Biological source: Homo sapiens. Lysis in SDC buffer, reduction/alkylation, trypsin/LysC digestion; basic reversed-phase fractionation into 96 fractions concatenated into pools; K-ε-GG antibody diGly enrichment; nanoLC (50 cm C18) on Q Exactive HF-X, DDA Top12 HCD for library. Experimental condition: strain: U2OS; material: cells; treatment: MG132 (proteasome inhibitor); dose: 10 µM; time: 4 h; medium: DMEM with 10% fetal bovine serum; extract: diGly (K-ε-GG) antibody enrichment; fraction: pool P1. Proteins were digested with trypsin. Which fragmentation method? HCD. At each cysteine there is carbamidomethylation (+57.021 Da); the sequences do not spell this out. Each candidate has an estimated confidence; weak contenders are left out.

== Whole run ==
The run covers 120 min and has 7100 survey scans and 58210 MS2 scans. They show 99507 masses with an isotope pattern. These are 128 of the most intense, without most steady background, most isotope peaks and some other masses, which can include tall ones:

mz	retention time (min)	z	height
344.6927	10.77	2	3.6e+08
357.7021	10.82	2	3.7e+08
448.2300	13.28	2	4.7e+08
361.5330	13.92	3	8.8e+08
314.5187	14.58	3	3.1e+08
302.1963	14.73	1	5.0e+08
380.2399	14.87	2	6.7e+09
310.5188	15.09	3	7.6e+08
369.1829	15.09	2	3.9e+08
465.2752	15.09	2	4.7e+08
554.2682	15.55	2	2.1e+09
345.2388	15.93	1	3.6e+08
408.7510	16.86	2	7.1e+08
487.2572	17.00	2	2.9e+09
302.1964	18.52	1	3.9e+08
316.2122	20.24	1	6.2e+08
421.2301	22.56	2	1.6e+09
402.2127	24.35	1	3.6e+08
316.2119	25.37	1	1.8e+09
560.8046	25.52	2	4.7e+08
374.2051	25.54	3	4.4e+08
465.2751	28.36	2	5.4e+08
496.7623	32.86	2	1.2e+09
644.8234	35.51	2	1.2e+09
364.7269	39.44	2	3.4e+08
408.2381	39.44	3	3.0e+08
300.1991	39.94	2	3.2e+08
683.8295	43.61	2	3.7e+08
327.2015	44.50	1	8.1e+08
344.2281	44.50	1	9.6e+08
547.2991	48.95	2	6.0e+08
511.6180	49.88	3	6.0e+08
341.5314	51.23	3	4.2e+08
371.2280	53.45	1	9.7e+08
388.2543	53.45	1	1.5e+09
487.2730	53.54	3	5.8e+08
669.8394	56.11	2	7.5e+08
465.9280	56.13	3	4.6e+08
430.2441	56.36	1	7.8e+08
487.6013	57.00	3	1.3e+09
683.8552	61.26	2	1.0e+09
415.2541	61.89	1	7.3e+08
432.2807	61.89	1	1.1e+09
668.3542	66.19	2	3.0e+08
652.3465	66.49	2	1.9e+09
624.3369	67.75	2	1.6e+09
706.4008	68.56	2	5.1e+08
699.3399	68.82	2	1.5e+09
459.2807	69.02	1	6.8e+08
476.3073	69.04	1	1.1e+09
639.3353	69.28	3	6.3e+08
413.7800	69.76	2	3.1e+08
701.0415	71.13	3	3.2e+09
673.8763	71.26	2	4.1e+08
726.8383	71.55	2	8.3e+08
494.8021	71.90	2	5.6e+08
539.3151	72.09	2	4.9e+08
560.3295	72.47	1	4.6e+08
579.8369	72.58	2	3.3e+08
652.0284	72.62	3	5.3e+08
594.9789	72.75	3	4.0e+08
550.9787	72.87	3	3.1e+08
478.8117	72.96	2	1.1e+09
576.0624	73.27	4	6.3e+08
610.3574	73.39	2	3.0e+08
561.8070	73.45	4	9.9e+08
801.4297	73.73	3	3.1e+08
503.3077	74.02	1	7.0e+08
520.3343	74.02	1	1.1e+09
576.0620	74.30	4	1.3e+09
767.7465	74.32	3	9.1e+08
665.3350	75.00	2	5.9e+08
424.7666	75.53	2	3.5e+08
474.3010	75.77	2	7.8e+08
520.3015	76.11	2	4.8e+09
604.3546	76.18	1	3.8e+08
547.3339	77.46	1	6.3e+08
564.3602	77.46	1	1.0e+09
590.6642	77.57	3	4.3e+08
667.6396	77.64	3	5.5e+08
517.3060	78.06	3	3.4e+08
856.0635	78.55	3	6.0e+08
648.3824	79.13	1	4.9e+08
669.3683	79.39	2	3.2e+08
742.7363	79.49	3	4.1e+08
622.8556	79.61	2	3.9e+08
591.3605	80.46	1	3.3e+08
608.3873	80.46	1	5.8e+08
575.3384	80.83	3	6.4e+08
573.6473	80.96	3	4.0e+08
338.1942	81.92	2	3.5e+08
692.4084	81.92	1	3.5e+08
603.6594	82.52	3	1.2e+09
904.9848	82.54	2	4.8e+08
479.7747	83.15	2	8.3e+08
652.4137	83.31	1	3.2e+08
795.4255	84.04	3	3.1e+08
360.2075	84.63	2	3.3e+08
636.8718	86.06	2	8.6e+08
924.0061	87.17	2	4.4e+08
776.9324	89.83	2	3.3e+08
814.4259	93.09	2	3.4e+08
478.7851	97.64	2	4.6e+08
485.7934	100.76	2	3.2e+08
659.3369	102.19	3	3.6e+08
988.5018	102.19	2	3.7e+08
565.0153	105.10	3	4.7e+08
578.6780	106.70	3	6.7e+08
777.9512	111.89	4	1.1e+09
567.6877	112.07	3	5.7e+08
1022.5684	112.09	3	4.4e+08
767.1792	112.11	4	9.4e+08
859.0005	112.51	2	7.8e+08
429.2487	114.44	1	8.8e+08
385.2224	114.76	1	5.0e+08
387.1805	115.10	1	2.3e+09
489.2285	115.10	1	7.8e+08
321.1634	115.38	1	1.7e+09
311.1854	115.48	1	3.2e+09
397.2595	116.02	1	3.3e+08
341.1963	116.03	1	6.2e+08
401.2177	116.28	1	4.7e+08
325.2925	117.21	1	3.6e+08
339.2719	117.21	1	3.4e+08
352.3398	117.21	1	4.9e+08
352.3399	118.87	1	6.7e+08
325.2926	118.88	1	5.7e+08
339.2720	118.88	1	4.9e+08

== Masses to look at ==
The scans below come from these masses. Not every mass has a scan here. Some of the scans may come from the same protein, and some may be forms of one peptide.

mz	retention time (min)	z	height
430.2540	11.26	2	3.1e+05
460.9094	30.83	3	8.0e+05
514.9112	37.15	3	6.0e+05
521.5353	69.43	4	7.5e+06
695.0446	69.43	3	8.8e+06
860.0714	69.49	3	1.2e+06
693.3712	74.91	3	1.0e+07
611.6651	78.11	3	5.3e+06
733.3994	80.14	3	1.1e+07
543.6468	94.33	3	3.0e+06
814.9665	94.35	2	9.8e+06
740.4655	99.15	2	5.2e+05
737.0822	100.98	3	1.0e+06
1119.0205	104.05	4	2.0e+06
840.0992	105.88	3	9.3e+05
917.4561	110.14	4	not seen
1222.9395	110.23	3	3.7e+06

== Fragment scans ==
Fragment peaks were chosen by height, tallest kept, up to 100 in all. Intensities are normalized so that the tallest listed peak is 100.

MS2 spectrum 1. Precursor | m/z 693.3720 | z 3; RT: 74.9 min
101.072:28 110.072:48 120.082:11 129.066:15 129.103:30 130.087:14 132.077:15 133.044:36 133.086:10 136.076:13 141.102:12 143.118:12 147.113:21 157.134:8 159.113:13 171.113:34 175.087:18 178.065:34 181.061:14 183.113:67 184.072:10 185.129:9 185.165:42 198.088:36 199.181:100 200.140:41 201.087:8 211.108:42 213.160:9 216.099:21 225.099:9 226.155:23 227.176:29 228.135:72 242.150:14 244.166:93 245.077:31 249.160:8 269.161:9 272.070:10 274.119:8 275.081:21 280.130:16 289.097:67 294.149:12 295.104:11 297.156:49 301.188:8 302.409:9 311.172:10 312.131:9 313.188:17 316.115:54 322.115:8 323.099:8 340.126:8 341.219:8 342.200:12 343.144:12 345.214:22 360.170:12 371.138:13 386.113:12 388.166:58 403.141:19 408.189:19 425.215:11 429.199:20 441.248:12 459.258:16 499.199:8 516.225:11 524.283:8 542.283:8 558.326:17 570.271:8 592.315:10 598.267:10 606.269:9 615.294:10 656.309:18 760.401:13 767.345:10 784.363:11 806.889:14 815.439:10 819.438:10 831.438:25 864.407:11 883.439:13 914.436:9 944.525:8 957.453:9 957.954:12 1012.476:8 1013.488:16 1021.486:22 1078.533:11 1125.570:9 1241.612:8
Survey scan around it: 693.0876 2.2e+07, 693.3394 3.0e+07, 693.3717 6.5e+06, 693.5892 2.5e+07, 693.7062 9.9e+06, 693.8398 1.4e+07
Putative peptide: LLDEAIQAVK(+114.04)VQSFQM(+15.99)K (good)
Assigned peaks:
Q immonium 101.072
F immonium 120.082
y(1)-H2O 129.103
y(1)-NH3 130.087
y(1) 147.113
a(2) 199.181
b(2) 227.176
y(2) 294.149
b(3) 342.200
b(5) 542.283
y(5) 656.309
y(12)-NH3^2+ 760.401
y(6)-NH3 767.345
y(6) 784.363
y(7)-CH4SO 819.438
y(7) 883.439
y(8) 1125.570

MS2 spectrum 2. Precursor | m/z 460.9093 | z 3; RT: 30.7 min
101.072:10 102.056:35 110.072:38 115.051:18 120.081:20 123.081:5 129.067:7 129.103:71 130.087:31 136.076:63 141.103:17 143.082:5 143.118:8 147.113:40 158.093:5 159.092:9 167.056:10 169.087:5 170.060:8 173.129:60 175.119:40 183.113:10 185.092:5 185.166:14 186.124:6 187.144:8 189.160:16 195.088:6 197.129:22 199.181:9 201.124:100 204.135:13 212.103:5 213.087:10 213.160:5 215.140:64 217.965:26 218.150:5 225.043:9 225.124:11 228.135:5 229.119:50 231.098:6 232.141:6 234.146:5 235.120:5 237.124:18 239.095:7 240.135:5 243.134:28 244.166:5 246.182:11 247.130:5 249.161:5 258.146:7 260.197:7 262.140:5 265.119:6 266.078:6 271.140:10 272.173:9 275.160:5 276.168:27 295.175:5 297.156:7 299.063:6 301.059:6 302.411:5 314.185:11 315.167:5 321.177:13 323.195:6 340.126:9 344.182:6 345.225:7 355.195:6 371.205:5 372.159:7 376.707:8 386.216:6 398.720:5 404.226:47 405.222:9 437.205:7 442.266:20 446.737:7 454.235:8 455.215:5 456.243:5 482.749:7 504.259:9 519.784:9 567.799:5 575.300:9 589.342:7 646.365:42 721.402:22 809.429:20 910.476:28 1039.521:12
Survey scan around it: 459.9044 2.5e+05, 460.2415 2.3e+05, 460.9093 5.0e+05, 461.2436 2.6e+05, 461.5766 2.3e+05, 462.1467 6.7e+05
Putative peptide: VELETYK(+114.04)QTR (firm)
Assigned peaks:
Q immonium 101.072
E immonium 102.056
Y immonium 136.076
y(1)-NH3 158.093
y(1) 175.119
a(2) 201.124
b(2) 229.119
y(2) 276.168
internal LET 344.182
y(3)-H2O 386.216
y(3) 404.226
y(5)^2+ 405.222
y(6)-H2O^2+ 446.737
y(8)-H2O^2+ 567.799
y(4) 646.365
y(5) 809.429
y(6) 910.476
y(7) 1039.521

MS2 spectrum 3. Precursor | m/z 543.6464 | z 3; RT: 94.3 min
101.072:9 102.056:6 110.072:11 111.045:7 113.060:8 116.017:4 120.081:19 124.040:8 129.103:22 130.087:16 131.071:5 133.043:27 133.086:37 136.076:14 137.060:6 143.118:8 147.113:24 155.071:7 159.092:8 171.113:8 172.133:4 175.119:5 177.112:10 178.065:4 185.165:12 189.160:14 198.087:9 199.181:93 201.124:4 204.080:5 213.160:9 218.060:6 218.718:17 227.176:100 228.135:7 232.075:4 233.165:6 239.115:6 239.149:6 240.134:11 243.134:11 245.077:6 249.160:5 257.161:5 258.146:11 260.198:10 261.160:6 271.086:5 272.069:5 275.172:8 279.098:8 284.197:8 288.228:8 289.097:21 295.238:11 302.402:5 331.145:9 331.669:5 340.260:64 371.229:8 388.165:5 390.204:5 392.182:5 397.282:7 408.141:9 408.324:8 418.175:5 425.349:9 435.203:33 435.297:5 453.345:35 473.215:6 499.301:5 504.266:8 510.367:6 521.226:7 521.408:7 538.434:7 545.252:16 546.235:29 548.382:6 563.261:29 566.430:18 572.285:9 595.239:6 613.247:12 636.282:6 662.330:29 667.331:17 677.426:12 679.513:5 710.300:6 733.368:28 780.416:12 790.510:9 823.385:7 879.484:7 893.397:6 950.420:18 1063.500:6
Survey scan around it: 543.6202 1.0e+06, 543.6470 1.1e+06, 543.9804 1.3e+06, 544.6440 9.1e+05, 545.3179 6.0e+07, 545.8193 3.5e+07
Putative peptide: LLLLLLGCAVQCQK (firm)
Assigned peaks:
Q immonium 101.072
y(1)-H2O 129.103
y(1)-NH3 130.087
C(cam) immonium 133.043
internal LG-CO 143.118
y(1) 147.113
internal LG 171.113
a(2) 199.181
internal CA-CO 204.080
internal GC 218.060
b(2) 227.176
internal VQ 228.135
internal CA 232.075
y(2)-H2O 257.161
y(2)-NH3 258.146
y(2) 275.172
internal LLG 284.197
internal QC 289.097
internal LGC 331.145
y(5)^2+ 331.669
b(3) 340.260
internal VQC 388.165
internal LLLG 397.282
y(3)-NH3 418.175
a(4) 425.349
y(3) 435.203
b(4) 453.345
a(5) 538.434
y(4)-H2O 545.252
y(4)-NH3 546.235
y(4) 563.261
b(5) 566.430
y(5) 662.330
b(6) 679.513
y(6) 733.368
y(7) 893.397
y(8) 950.420
y(9) 1063.500
Likely interfering peptide: GM(+15.99)GGAFVLVLYDEIK (3+, m/z 543.29): y(2) 260.198, y(4) 504.266, b(7) 636.282, y(5) 667.331, y(6) 780.416, y(7) 879.484

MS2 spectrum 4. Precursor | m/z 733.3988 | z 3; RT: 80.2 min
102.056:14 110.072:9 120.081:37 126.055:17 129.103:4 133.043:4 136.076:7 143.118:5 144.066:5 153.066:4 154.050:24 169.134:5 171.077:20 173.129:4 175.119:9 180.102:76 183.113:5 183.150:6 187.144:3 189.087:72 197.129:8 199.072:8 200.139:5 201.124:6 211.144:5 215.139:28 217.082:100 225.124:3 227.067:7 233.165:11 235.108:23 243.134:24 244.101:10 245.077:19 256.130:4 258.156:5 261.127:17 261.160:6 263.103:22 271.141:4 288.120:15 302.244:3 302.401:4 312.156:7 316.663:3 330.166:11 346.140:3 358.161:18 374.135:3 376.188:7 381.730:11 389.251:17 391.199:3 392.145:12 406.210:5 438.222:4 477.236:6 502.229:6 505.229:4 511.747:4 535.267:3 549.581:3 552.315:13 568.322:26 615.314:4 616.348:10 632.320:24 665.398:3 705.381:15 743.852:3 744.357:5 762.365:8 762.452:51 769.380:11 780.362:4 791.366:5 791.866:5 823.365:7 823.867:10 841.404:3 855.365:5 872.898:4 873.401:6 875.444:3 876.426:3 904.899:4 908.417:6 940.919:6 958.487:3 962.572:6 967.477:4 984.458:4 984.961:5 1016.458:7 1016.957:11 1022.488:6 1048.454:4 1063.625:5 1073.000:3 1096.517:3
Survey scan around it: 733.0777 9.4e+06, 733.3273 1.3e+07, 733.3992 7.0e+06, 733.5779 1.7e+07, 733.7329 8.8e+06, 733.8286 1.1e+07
Putative peptide: LM(+15.99)PGTYTLEITSIPLYKK(+114.04) (fair); else LM(+15.99)PGTYTLEITSIPLYK(+114.04)K (speculative)
The fragments leave the site open.
Assigned peaks, taking the likeliest candidate:
E immonium 102.056
Y immonium 136.076
b(2)-CH4SO 197.129
b(2) 261.127
y(5)^2+ 381.730
y(2) 389.251
y(3) 552.315
b(6)-CH4SO 615.314
y(4) 665.398
y(5) 762.452
b(7) 780.362
b(9)-CH4SO 958.487
y(7) 962.572
b(9) 1022.488
y(8) 1063.625

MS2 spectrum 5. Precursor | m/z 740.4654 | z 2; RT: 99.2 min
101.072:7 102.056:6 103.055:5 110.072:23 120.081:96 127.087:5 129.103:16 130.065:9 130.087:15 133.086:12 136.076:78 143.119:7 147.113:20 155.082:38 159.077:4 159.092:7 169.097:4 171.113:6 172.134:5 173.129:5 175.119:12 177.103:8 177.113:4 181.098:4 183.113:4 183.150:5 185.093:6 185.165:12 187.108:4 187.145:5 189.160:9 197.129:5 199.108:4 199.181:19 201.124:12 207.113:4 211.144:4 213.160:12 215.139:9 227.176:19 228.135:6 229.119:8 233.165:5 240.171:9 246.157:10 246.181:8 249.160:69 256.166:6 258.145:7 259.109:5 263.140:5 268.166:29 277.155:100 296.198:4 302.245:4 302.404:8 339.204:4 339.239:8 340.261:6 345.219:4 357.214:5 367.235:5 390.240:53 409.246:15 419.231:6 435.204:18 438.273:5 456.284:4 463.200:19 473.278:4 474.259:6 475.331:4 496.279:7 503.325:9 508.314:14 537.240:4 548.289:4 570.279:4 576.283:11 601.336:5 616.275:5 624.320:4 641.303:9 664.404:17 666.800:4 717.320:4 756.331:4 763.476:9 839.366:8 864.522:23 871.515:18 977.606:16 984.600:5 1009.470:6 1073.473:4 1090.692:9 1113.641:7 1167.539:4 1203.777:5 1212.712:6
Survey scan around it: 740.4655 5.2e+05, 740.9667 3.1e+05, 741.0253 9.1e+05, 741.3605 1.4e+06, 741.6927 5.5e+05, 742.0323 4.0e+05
Putative peptide: LYLLITVGVVYVK (firm)
Assigned peaks:
y(1)-H2O 129.103
y(1)-NH3 130.087
Y immonium 136.076
y(1) 147.113
y(2) 246.181
a(2) 249.160
internal VGV 256.166
internal TVG 258.145
b(2) 277.155
internal LLI 340.261
internal TVGV 357.214
b(3) 390.240
y(3) 409.246
internal GVVY 419.231
a(4) 475.331
b(4) 503.325
y(4) 508.314
y(6) 664.404
y(7) 763.476
y(8) 864.522
y(9) 977.606
y(10) 1090.692
y(11) 1203.777

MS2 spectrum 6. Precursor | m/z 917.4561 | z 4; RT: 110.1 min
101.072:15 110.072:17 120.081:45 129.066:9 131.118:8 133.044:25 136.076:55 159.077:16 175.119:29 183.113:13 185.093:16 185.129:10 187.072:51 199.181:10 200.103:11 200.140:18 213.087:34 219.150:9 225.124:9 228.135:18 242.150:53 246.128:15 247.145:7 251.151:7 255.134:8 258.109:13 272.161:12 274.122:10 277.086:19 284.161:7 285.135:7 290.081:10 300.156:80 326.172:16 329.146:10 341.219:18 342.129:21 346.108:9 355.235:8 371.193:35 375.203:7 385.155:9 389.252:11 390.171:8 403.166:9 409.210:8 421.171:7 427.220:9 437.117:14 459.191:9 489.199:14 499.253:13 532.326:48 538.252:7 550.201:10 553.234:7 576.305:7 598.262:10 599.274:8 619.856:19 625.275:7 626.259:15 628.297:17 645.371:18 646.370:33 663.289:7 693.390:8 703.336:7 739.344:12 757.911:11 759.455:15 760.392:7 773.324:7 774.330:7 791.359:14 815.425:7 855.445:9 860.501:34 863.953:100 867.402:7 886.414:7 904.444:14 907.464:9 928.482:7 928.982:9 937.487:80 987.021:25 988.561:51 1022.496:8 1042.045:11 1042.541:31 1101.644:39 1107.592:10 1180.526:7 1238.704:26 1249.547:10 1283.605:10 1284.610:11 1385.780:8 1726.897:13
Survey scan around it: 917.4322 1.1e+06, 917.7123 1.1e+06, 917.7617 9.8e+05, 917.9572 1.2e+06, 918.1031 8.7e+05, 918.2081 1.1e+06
Putative peptide: DALAQEYLM(+15.99)ECIIQVFPDEFHLQTLNPFLR (firm)
Assigned peaks:
Q immonium 101.072
H immonium 110.072
F immonium 120.081
C(cam) immonium 133.044
Y immonium 136.076
a(2) 159.077
y(1) 175.119
internal PD-CO 185.093
internal AL 185.129
b(2) 187.072
internal AQ 200.103
internal QV-CO 200.140
internal PD 213.087
internal VF-CO 219.150
internal QV 228.135
internal IQ 242.150
internal CI-CO 246.128
internal VF 247.145
internal HL 251.151
internal QE 258.109
a(3) 272.161
internal CI 274.122
internal M(+15.99)E 277.086
internal FH 285.135
internal EC 290.081
b(3) 300.156
internal AQE 329.146
internal IQV 341.219
internal PDE 342.129
internal IIQ 355.235
b(4) 371.193
internal QVF 375.203
internal ECI-H2O 385.155
internal LM(+15.99)E 390.171
internal ECI 403.166
internal QEY 421.171
internal M(+15.99)EC 437.117
internal FPDE 489.199
b(5) 499.253
y(4) 532.326
internal LM(+15.99)EC 550.201
internal EYLM(+15.99) 553.234
y(14)^3+ 576.305
y(10)^2+ 619.856
internal PDEFH 626.259
b(6) 628.297
y(5) 646.370
y(11)^2+ 693.390
internal PDEFHL 739.344
y(12)^2+ 757.911
y(6) 759.455
b(7)-NH3 774.330
b(7) 791.359
y(13)^2+ 815.425
y(14)-NH3^2+ 855.445
y(7) 860.501
y(14)^2+ 863.953
b(8) 904.444
y(15)-H2O^2+ 928.482
y(15)-NH3^2+ 928.982
y(15)^2+ 937.487
y(16)^2+ 987.021
y(8) 988.561
y(17)-H2O^2+ 1042.045
y(17)-NH3^2+ 1042.541
y(9) 1101.644
y(18)^2+ 1107.592
b(10) 1180.526
y(10) 1238.704
y(11) 1385.780
y(14) 1726.897

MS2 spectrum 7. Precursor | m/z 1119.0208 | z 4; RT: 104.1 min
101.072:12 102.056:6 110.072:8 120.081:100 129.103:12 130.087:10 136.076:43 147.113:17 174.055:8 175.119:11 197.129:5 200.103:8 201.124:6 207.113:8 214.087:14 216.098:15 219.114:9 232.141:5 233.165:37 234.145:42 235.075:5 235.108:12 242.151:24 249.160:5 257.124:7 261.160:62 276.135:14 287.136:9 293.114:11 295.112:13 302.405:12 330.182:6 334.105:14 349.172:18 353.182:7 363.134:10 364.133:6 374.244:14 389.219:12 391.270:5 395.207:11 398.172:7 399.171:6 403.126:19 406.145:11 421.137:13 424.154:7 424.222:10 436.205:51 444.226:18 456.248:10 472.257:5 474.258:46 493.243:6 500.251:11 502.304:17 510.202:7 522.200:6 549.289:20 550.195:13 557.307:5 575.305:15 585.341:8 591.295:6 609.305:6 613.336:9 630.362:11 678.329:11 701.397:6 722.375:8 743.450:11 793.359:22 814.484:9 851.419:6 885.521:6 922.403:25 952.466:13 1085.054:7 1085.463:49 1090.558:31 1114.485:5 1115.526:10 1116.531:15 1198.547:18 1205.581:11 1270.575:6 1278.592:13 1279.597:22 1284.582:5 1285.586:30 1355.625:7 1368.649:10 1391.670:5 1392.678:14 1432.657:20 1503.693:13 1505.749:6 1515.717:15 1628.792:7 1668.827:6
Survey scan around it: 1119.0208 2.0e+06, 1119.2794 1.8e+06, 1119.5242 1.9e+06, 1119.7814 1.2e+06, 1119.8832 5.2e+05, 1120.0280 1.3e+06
Putative peptide: LFLQGALAAGEIGFENHETVAYEFM(+15.99)SQAFSLYEDEISDSK (firm)
Assigned peaks:
Q immonium 101.072
E immonium 102.056
H immonium 110.072
F immonium 120.081
y(1)-H2O 129.103
y(1)-NH3 130.087
Y immonium 136.076
y(1) 147.113
internal QA 200.103
internal TV 201.124
internal AY-CO 207.113
internal SQ 216.098
a(2) 233.165
y(2) 234.145
internal M(+15.99)S 235.075
internal AY 235.108
internal LQ 242.151
internal QGA 257.124
b(2) 261.160
internal SQA 287.136
internal YE 293.114
internal FM(+15.99) 295.112
y(3) 349.172
internal M(+15.99)SQ 363.134
b(3) 374.244
internal FLQ 389.219
internal EFM(+15.99)-H2O 406.145
internal EFM(+15.99) 424.154
y(4) 436.205
b(4) 502.304
internal FM(+15.99)SQ 510.202
y(5) 549.289
b(6)-NH3 613.336
b(6) 630.362
y(6) 678.329
b(7) 743.450
y(7) 793.359
b(8) 814.484
b(9) 885.521
y(8) 922.403
b(21)^2+ 1085.054
y(9) 1085.463
y(10) 1198.547
y(11) 1285.586
y(12) 1432.657
y(13) 1503.693
Likely interfering peptide: AFGFSVIFYDPYLQDGIER (2+, m/z 1119.06): y(1) 175.119, b(2) 219.114, b(3) 276.135, b(6) 609.305, y(9) 1090.558, y(10) 1205.581, y(11) 1368.649, y(12) 1515.717, y(13) 1628.792

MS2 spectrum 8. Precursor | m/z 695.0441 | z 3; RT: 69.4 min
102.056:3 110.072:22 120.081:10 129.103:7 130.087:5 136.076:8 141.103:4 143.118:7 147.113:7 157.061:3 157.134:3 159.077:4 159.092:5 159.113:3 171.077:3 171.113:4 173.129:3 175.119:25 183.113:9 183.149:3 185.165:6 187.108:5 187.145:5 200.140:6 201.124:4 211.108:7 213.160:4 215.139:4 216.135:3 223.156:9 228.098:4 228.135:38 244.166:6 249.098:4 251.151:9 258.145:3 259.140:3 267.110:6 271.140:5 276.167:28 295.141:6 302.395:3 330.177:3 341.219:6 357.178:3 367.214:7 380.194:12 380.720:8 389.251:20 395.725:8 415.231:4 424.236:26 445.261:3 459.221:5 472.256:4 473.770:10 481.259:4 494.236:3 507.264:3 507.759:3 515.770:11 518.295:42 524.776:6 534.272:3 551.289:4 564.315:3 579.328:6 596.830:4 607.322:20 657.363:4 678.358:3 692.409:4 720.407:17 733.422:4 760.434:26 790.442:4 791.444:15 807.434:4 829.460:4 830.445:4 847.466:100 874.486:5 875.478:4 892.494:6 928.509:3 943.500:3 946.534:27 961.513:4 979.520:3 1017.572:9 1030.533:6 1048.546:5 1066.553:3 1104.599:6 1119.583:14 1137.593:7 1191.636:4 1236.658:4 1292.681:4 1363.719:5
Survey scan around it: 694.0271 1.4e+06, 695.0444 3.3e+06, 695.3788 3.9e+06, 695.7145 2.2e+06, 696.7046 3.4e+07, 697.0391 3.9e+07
Putative peptide: LNLEHIATSSAVSK(+114.04)ELTR (firm)
Assigned peaks:
E immonium 102.056
H immonium 110.072
internal AV-CO 143.118
internal SA 159.077
internal VS-CO 159.113
internal AV 171.113
y(1) 175.119
internal VS 187.108
internal LT-CO 187.145
a(2) 200.140
b(2)-NH3 211.108
internal LT 215.139
internal HI-CO 223.156
b(2) 228.135
internal EH-H2O 249.098
internal HI 251.151
internal SAV 258.145
y(2)-NH3 259.140
internal EH 267.110
y(2) 276.167
internal SK(+114.04) 330.177
b(3) 341.219
internal NLE 357.178
internal LEH 380.194
y(5)^2+ 380.720
y(3) 389.251
y(6)-H2O^2+ 415.231
y(6)^2+ 424.236
internal SK(+114.04)E 459.221
y(7)^2+ 473.770
b(9)-H2O^2+ 481.259
internal NLEH 494.236
y(4) 518.295
b(10)-H2O^2+ 524.776
a(5) 579.328
b(5) 607.322
a(6) 692.409
b(6) 720.407
y(5) 760.434
b(7) 791.444
y(14)^2+ 807.434
y(6)-H2O 829.460
y(6)-NH3 830.445
y(6) 847.466
b(8)-H2O 874.486
b(8) 892.494
y(7) 946.534
b(9)-H2O 961.513
b(9) 979.520
y(8) 1017.572
b(10)-H2O 1048.546
b(10) 1066.553
y(9) 1104.599
b(11)-H2O 1119.583
b(11) 1137.593
y(10) 1191.636
b(12) 1236.658
y(11) 1292.681
y(12) 1363.719

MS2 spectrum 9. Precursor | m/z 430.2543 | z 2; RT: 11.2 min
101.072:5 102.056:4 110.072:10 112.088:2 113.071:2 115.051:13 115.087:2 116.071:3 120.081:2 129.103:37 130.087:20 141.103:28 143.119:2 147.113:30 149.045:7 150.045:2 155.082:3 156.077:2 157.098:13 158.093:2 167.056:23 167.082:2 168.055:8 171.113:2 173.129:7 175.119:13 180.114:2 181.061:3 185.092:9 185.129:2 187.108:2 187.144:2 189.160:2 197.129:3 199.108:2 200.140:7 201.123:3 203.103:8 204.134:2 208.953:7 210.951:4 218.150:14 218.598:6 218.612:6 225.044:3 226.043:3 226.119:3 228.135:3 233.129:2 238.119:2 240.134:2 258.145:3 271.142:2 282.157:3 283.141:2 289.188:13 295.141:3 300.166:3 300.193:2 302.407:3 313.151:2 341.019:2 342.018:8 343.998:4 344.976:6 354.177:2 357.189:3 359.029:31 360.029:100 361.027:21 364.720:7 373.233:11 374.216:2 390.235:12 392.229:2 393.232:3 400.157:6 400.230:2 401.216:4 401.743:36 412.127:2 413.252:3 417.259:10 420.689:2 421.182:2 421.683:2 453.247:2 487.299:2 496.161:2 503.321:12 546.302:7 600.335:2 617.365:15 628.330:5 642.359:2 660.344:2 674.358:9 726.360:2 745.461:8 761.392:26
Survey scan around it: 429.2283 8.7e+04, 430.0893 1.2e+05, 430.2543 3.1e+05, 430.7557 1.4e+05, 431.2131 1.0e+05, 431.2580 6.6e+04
Putative peptide: K(+114.04)NLTAAK (good)
Assigned peaks:
y(1)-H2O 129.103
y(1)-NH3 130.087
y(1) 147.113
y(4)-NH3^2+ 187.108
y(2)-H2O 200.140
y(2)-NH3 201.123
y(2) 218.150
y(3) 289.188
b(2) 357.189
y(4) 390.235
b(3)-NH3 453.247
y(5) 503.321
y(6)-NH3 600.335
y(6) 617.365
b(5) 642.359

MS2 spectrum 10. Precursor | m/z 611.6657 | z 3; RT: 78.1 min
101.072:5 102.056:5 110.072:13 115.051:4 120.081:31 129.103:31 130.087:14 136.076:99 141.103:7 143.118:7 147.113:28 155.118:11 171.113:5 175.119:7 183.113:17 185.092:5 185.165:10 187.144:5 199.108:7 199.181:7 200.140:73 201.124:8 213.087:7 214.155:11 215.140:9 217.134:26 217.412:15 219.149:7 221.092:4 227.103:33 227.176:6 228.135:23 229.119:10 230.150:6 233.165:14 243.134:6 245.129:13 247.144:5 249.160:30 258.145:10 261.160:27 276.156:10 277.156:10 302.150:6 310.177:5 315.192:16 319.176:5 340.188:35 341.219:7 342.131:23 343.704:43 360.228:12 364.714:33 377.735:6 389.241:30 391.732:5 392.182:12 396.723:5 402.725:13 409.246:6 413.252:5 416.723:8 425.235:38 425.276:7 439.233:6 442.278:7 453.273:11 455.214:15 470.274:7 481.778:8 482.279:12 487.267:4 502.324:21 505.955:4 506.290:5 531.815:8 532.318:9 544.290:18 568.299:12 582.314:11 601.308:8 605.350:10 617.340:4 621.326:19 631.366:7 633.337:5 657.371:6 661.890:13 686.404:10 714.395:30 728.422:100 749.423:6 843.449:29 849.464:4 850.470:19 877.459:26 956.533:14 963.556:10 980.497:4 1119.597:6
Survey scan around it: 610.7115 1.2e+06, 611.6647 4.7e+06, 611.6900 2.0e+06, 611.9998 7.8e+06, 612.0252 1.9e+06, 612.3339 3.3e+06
Putative peptide: PFGK(+114.04)GIYIDPEILEK (firm)
Assigned peaks:
E immonium 102.056
F immonium 120.081
y(1)-H2O 129.103
y(1)-NH3 130.087
Y immonium 136.076
y(1) 147.113
a(2) 217.134
b(2) 245.129
y(2)-H2O 258.145
y(2) 276.156
b(3) 302.150
internal PEI 340.188
internal DPE 342.131
y(6)^2+ 364.714
y(3) 389.241
internal YID 392.182
internal K(+114.04)GI 413.252
b(7)^2+ 439.233
internal PEIL 453.273
internal IDPE 455.214
internal GK(+114.04)GI 470.274
b(8)-NH3^2+ 487.267
y(4) 502.324
b(4) 544.290
internal PEILE 582.314
b(5) 601.308
y(5) 631.366
a(6) 686.404
b(6) 714.395
y(6) 728.422
y(7) 843.449
a(7) 849.464
b(7) 877.459
y(8) 956.533
y(9) 1119.597

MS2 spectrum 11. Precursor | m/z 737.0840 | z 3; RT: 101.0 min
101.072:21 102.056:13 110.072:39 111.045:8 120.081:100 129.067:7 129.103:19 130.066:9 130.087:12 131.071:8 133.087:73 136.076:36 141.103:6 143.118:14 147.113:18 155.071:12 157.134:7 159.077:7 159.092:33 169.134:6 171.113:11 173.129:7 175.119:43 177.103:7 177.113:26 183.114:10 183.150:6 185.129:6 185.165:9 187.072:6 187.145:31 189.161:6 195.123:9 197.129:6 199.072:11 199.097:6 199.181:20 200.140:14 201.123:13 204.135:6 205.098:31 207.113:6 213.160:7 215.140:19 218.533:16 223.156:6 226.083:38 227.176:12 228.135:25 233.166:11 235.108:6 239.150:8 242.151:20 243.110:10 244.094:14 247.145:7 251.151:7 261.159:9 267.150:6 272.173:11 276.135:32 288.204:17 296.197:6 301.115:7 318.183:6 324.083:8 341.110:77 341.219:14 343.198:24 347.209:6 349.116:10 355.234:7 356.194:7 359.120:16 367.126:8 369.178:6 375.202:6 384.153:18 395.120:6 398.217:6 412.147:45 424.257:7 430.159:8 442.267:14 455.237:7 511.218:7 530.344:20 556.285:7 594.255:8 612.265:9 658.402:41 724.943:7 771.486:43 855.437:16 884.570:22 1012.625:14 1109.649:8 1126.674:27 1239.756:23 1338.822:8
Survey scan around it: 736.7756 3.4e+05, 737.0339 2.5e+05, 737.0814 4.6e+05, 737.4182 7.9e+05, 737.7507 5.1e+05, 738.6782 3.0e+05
Putative peptide: ENDAVTIQVLNQLIQK(+114.04)IR (firm)
Assigned peaks:
Q immonium 101.072
a(1) 102.056
y(1) 175.119
b(2)-H2O 226.083
b(2) 244.094
y(2) 288.204
internal NDA 301.115
b(3)-H2O 341.110
internal IQV 341.219
internal TIQ 343.198
internal QLI 355.234
internal LNQ 356.194
b(3) 359.120
b(4)-H2O 412.147
b(4) 430.159
internal VTIQ 442.267
b(5)-H2O 511.218
y(3) 530.344
b(6)-H2O 612.265
y(4) 658.402
y(5) 771.486
y(6) 884.570
y(7) 1012.625
y(8)-NH3 1109.649
y(8) 1126.674
y(9) 1239.756
y(10) 1338.822

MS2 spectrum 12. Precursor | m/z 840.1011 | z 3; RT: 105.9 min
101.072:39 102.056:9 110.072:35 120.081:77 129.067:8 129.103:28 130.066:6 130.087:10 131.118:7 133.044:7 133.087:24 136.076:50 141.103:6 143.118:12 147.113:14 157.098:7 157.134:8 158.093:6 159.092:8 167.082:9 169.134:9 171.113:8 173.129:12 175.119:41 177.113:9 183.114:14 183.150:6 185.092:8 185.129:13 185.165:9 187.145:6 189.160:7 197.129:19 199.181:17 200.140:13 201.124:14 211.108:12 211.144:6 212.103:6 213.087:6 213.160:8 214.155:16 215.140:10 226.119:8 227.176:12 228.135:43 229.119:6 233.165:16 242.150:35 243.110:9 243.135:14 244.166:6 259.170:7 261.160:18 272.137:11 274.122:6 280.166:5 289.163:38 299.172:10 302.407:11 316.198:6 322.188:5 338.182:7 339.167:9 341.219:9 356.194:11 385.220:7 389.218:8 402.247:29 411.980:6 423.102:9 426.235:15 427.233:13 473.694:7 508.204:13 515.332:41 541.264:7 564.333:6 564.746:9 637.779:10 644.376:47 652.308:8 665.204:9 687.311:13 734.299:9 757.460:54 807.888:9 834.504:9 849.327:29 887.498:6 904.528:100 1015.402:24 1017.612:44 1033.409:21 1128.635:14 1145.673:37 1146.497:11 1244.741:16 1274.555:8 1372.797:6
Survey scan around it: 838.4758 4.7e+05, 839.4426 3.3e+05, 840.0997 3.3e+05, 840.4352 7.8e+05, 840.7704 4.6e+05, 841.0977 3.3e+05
Putative peptide: IANQCM(+15.99)DPSLQVQLFIEILNR (firm)
Assigned peaks:
Q immonium 101.072
E immonium 102.056
F immonium 120.081
C(cam) immonium 133.044
internal PS-CO 157.098
a(2) 157.134
y(1)-NH3 158.093
internal PS-H2O 167.082
internal SL-CO 173.129
y(1) 175.119
internal SL-H2O 183.114
internal PS 185.092
b(2) 185.129
internal IL-CO 199.181
internal QV-CO 200.140
internal SL 201.124
internal DP 213.087
internal LQ-CO 214.155
internal IE-CO 215.140
internal IL 227.176
internal QV 228.135
internal LF-CO 233.165
internal LQ 242.150
internal NQ 243.110
internal IE 243.135
internal LF 261.160
y(2)-NH3 272.137
y(2) 289.163
b(3) 299.172
internal LQV 341.219
internal QVQ 356.194
y(3)-NH3 385.220
internal QLF 389.218
y(3) 402.247
internal CM(+15.99)D 423.102
internal PSLQ 426.235
b(4) 427.233
y(4) 515.332
y(9)-H2O^2+ 564.333
y(5) 644.376
b(6) 734.299
y(6) 757.460
b(7) 849.327
y(7)-NH3 887.498
y(7) 904.528
b(9)-H2O 1015.402
y(8) 1017.612
b(9) 1033.409
y(9)-NH3 1128.635
y(9) 1145.673
b(10) 1146.497
y(10) 1244.741
b(11) 1274.555
y(11) 1372.797

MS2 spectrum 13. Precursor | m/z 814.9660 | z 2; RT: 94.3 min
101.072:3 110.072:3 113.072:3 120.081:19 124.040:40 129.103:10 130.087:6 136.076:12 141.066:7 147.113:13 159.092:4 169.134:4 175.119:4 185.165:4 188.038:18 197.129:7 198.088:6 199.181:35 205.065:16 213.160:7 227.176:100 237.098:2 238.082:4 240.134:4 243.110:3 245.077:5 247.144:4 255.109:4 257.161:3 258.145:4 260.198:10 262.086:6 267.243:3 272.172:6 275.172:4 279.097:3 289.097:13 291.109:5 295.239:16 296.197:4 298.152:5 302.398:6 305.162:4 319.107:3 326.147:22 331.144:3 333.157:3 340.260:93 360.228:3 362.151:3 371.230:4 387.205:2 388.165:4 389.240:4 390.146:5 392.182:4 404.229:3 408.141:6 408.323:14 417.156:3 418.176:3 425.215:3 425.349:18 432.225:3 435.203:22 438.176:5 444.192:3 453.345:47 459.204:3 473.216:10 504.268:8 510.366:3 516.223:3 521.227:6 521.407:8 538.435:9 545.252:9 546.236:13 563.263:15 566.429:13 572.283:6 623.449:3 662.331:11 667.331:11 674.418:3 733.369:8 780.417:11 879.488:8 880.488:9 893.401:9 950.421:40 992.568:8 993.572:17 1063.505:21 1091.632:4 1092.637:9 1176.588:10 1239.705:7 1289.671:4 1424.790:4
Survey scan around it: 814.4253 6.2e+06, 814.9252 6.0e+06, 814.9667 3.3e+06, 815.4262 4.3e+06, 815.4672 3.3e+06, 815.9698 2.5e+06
The same neutral mass as scan 3, at another charge and at about the same time. Recurring here: scan 3's y(2), y(3), y(4), y(5), y(6), y(7), y(8) and y(9).
Putative peptide: LLLLLLGCAVQCQK (firm)
Assigned peaks:
Q immonium 101.072
y(1)-H2O 129.103
y(1)-NH3 130.087
y(1) 147.113
a(2) 199.181
b(2) 227.176
y(2)-H2O 257.161
y(2)-NH3 258.145
y(2) 275.172
internal QC 289.097
internal LGC 331.144
b(3) 340.260
internal VQC 388.165
internal QCQ 417.156
y(3)-NH3 418.176
a(4) 425.349
y(3) 435.203
b(4) 453.345
internal CAVQ 459.204
internal VQCQ 516.223
a(5) 538.435
y(4)-H2O 545.252
y(4)-NH3 546.236
y(4) 563.263
b(5) 566.429
y(5) 662.331
y(6) 733.369
y(7) 893.401
y(8) 950.421
y(9) 1063.505
y(10) 1176.588
y(11) 1289.671
Likely interfering peptide: GM(+15.99)GGAFVLVLYDEIK (2+, m/z 814.42): b(2) 205.065, y(2) 260.198, b(3) 262.086, b(4) 319.107, y(3) 389.240, b(5) 390.146, y(4) 504.268, y(5) 667.331, y(6) 780.417, y(7) 879.488, y(8) 992.568, y(9) 1091.632

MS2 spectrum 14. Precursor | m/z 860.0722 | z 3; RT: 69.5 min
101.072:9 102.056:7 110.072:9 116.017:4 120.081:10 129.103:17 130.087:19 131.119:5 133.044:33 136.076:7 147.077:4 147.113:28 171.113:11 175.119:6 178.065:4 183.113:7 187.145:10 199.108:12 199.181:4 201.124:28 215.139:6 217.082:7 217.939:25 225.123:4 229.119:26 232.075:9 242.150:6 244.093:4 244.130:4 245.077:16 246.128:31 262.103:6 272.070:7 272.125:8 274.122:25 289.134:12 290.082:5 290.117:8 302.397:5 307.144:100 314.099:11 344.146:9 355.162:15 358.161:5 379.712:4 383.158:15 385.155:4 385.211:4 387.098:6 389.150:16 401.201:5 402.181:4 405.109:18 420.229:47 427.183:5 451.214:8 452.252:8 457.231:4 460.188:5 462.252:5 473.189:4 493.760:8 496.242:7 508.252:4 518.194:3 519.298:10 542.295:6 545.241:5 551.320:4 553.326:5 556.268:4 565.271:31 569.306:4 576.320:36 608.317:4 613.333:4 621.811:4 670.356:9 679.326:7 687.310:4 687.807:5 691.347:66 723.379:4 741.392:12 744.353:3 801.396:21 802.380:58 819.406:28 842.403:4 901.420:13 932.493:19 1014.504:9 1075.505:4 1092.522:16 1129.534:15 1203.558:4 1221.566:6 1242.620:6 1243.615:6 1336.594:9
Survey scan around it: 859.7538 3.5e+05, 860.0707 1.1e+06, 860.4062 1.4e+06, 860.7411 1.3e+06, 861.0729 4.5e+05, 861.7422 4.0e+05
Putative peptide: TPTK(+114.04)QACIDIDECIQN(+0.98)GVLCK (good)
Assigned peaks:
Q immonium 101.072
E immonium 102.056
y(1)-H2O 129.103
y(1)-NH3 130.087
C(cam) immonium 133.044
y(1) 147.113
a(2) 171.113
b(2) 199.108
internal ID-CO 201.124
internal DE-CO 217.082
internal ID 229.119
internal AC 232.075
internal IQ 242.150
internal QN(+0.98) 244.093
internal DE 245.077
internal CI-CO 246.128
internal EC-H2O 272.070
internal N(+0.98)GV 272.125
internal CI 274.122
y(2)-H2O 289.134
internal EC 290.082
y(2)-NH3 290.117
y(2) 307.144
internal DID 344.146
internal IDE 358.161
internal N(+0.98)GVL 385.211
internal DEC-H2O 387.098
internal CID 389.150
internal CIQ 402.181
internal DEC 405.109
y(3) 420.229
b(7)^2+ 451.214
internal IDID 457.231
internal ACID 460.188
internal DIDE 473.189
internal IDEC 518.194
y(4) 519.298
b(4) 542.295
b(9)-H2O^2+ 556.268
b(9)^2+ 565.271
internal PTK(+114.04)Q 569.306
y(5) 576.320
b(10)^2+ 621.811
b(5) 670.356
b(11)^2+ 679.326
y(6) 691.347
b(6)-H2O 723.379
b(6) 741.392
y(7)-NH3 802.380
y(7) 819.406
b(7) 901.420
y(8) 932.493
b(8) 1014.504
y(9)-NH3 1075.505
y(9) 1092.522
b(9) 1129.534
y(10)-H2O 1203.558
y(10) 1221.566
b(10) 1242.620
b(10) 13C 1243.615
y(11) 1336.594

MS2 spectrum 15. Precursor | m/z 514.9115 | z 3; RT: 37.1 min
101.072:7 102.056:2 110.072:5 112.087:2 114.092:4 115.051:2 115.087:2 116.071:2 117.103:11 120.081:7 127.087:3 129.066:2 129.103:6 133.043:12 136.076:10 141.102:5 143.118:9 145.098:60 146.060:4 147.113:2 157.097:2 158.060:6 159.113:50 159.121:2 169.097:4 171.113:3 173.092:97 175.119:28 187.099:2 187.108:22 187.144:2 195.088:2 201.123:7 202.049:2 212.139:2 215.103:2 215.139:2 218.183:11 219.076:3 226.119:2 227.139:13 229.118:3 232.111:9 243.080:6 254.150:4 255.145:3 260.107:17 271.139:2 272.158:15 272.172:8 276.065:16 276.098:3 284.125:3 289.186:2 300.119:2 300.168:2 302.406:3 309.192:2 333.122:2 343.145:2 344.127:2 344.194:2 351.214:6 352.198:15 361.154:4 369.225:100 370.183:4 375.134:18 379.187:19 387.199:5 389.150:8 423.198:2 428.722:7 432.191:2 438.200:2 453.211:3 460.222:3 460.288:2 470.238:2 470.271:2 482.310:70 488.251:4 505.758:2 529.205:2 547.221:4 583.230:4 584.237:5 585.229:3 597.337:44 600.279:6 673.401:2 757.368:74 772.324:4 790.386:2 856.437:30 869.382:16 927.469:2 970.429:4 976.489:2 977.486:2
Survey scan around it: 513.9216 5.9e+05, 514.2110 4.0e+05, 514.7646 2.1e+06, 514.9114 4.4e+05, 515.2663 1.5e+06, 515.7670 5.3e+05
Putative peptide: SVSGK(+114.04)TPGDFYDR (firm)
Assigned peaks:
R-NH3 immonium 112.087
F immonium 120.081
Y immonium 136.076
a(2) 159.113
b(2)-H2O 169.097
y(1) 175.119
b(2) 187.108
y(3) 453.211
y(4) 600.279
y(6) 772.324
y(7) 869.382
y(8) 970.429
Likely interfering peptide: TAVCDIPPR (2+, m/z 514.76): b(2) 173.092, y(2) 272.172, y(3) 369.225, b(4) 432.191, y(4) 482.310, b(5) 547.221, y(5) 597.337, y(6) 757.368, y(7) 856.437, y(8) 927.469

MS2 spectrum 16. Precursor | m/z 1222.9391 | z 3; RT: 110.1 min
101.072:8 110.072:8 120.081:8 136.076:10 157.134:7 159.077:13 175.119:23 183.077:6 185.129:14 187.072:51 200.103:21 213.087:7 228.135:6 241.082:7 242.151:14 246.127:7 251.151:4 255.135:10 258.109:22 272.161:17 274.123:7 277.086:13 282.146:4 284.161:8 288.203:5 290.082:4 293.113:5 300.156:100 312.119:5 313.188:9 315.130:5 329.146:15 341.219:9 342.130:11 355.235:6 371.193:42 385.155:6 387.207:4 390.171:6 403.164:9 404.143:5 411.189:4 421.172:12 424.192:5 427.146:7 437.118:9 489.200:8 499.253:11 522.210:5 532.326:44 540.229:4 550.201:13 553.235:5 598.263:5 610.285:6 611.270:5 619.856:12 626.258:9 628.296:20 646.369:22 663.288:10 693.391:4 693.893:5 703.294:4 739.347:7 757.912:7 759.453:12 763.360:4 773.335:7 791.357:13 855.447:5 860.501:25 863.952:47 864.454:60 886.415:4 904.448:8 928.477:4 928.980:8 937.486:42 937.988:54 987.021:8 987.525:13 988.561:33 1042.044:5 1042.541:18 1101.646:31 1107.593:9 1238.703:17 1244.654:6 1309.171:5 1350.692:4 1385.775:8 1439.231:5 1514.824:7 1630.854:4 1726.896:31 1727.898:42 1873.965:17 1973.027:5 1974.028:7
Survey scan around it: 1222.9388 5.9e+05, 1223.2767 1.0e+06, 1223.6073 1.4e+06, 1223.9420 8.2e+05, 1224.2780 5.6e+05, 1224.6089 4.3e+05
The same neutral mass as scan 6, in a different charge state and at about the same time. Shared peaks include that scan's y(11), y(11)^2+, y(12)^2+, y(14), y(14)^2+, y(15)^2+, y(16)^2+ and y(18)^2+.
Putative peptide: DALAQEYLM(+15.99)ECIIQVFPDEFHLQTLNPFLR (firm)
Assigned peaks:
Q immonium 101.072
H immonium 110.072
F immonium 120.081
Y immonium 136.076
internal AL-CO 157.134
a(2) 159.077
y(1) 175.119
internal AL 185.129
b(2) 187.072
internal AQ 200.103
internal PD 213.087
internal QV 228.135
internal IQ 242.151
internal CI-CO 246.127
internal HL 251.151
internal QE 258.109
a(3) 272.161
internal CI 274.123
internal M(+15.99)E 277.086
b(3)-H2O 282.146
y(2) 288.203
internal EC 290.082
internal EY 293.113
b(3) 300.156
internal LAQ 313.188
internal AQE 329.146
internal IQV 341.219
internal PDE 342.130
internal IIQ 355.235
b(4) 371.193
internal ECI-H2O 385.155
internal CII 387.207
internal LM(+15.99)E 390.171
internal ECI 403.164
internal QEY 421.172
internal YLM(+15.99) 424.192
internal M(+15.99)EC 437.118
internal FPDE 489.200
b(5) 499.253
y(4) 532.326
internal LM(+15.99)EC 550.201
internal EYLM(+15.99) 553.235
b(6)-H2O 610.285
b(6)-NH3 611.270
y(10)^2+ 619.856
internal PDEFH 626.258
b(6) 628.296
y(5) 646.369
y(11)^2+ 693.391
y(11)^2+ 13C 693.893
internal PDEFHL 739.347
y(12)^2+ 757.912
y(6) 759.453
a(7) 763.360
b(7) 791.357
y(7) 860.501
y(14)^2+ 863.952
y(14)^2+ 13C 864.454
b(8) 904.448
y(15)-H2O^2+ 928.477
y(15)-NH3^2+ 928.980
y(15)^2+ 937.486
y(15)^2+ 13C 937.988
y(16)^2+ 987.021
y(16)^2+ 13C 987.525
y(8) 988.561
y(17)-H2O^2+ 1042.044
y(17)-NH3^2+ 1042.541
y(9) 1101.646
y(18)^2+ 1107.593
y(10) 1238.703
y(11) 1385.775
y(12) 1514.824
y(14) 1726.896
y(14) 13C 1727.898
y(15) 1873.965
y(16) 1973.027
y(16) 13C 1974.028

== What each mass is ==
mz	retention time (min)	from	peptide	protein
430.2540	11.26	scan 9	K(+114.04)NLTAAK	CENPI (or a close relative)
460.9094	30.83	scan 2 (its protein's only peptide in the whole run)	VELETYK(+114.04)QTR	RUFY1 (rests on one peptide)
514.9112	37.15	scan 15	SVSGK(+114.04)TPGDFYDR	CCDC88A
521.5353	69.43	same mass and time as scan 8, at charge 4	LNLEHIATSSAVSK(+114.04)ELTR	VPS35
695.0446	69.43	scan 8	LNLEHIATSSAVSK(+114.04)ELTR	VPS35
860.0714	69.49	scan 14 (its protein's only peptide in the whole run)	TPTK(+114.04)QACIDIDECIQN(+0.98)GVLCK	FBN2 (rests on one peptide)
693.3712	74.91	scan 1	LLDEAIQAVK(+114.04)VQSFQM(+15.99)K	VPS35
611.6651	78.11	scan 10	PFGK(+114.04)GIYIDPEILEK	CENPI
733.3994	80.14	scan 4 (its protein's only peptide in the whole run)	LM(+15.99)PGTYTLEITSIPLYKK(+114.04) (site uncertain)	FBN2 (rests on one peptide)
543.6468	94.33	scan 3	LLLLLLGCAVQCQK	CCDC88A
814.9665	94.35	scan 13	LLLLLLGCAVQCQK	CCDC88A
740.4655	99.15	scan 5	LYLLITVGVVYVK	VPS35
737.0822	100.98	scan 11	ENDAVTIQVLNQLIQK(+114.04)IR	VPS35
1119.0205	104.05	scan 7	LFLQGALAAGEIGFENHETVAYEFM(+15.99)SQAFSLYEDEISDSK	VPS35
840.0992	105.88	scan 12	IANQCM(+15.99)DPSLQVQLFIEILNR	VPS35
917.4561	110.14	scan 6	DALAQEYLM(+15.99)ECIIQVFPDEFHLQTLNPFLR	VPS35
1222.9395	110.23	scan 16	DALAQEYLM(+15.99)ECIIQVFPDEFHLQTLNPFLR	VPS35

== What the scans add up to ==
- Scans 1, 5, 6, 7, 8, 11, 12 and 16: 7 peptides of Vacuolar protein sorting-associated protein 35 (VPS35, Q96QK1). These scans cover residues 15-31, 108-120, 255-284, 383-400, 583-622, 706-726 and 734-751 of its 796 residues.
- Scans 3, 13 and 15: 2 peptides of Girdin (CCDC88A, Q3V6T2). These scans cover residues 124-137 and 1734-1746 of its 1871 residues.
- Scans 4 and 14: 2 peptides of Fibrillin-2 (FBN2, P35556). These scans cover residues 567-587 and 2863-2880 of its 2912 residues.
- Scans 9 and 10: 2 peptides of Centromere protein I (CENPI, Q92674). These scans cover residues 612-618 and 656-670 of its 756 residues. 1 of the peptides could also come from a close relative.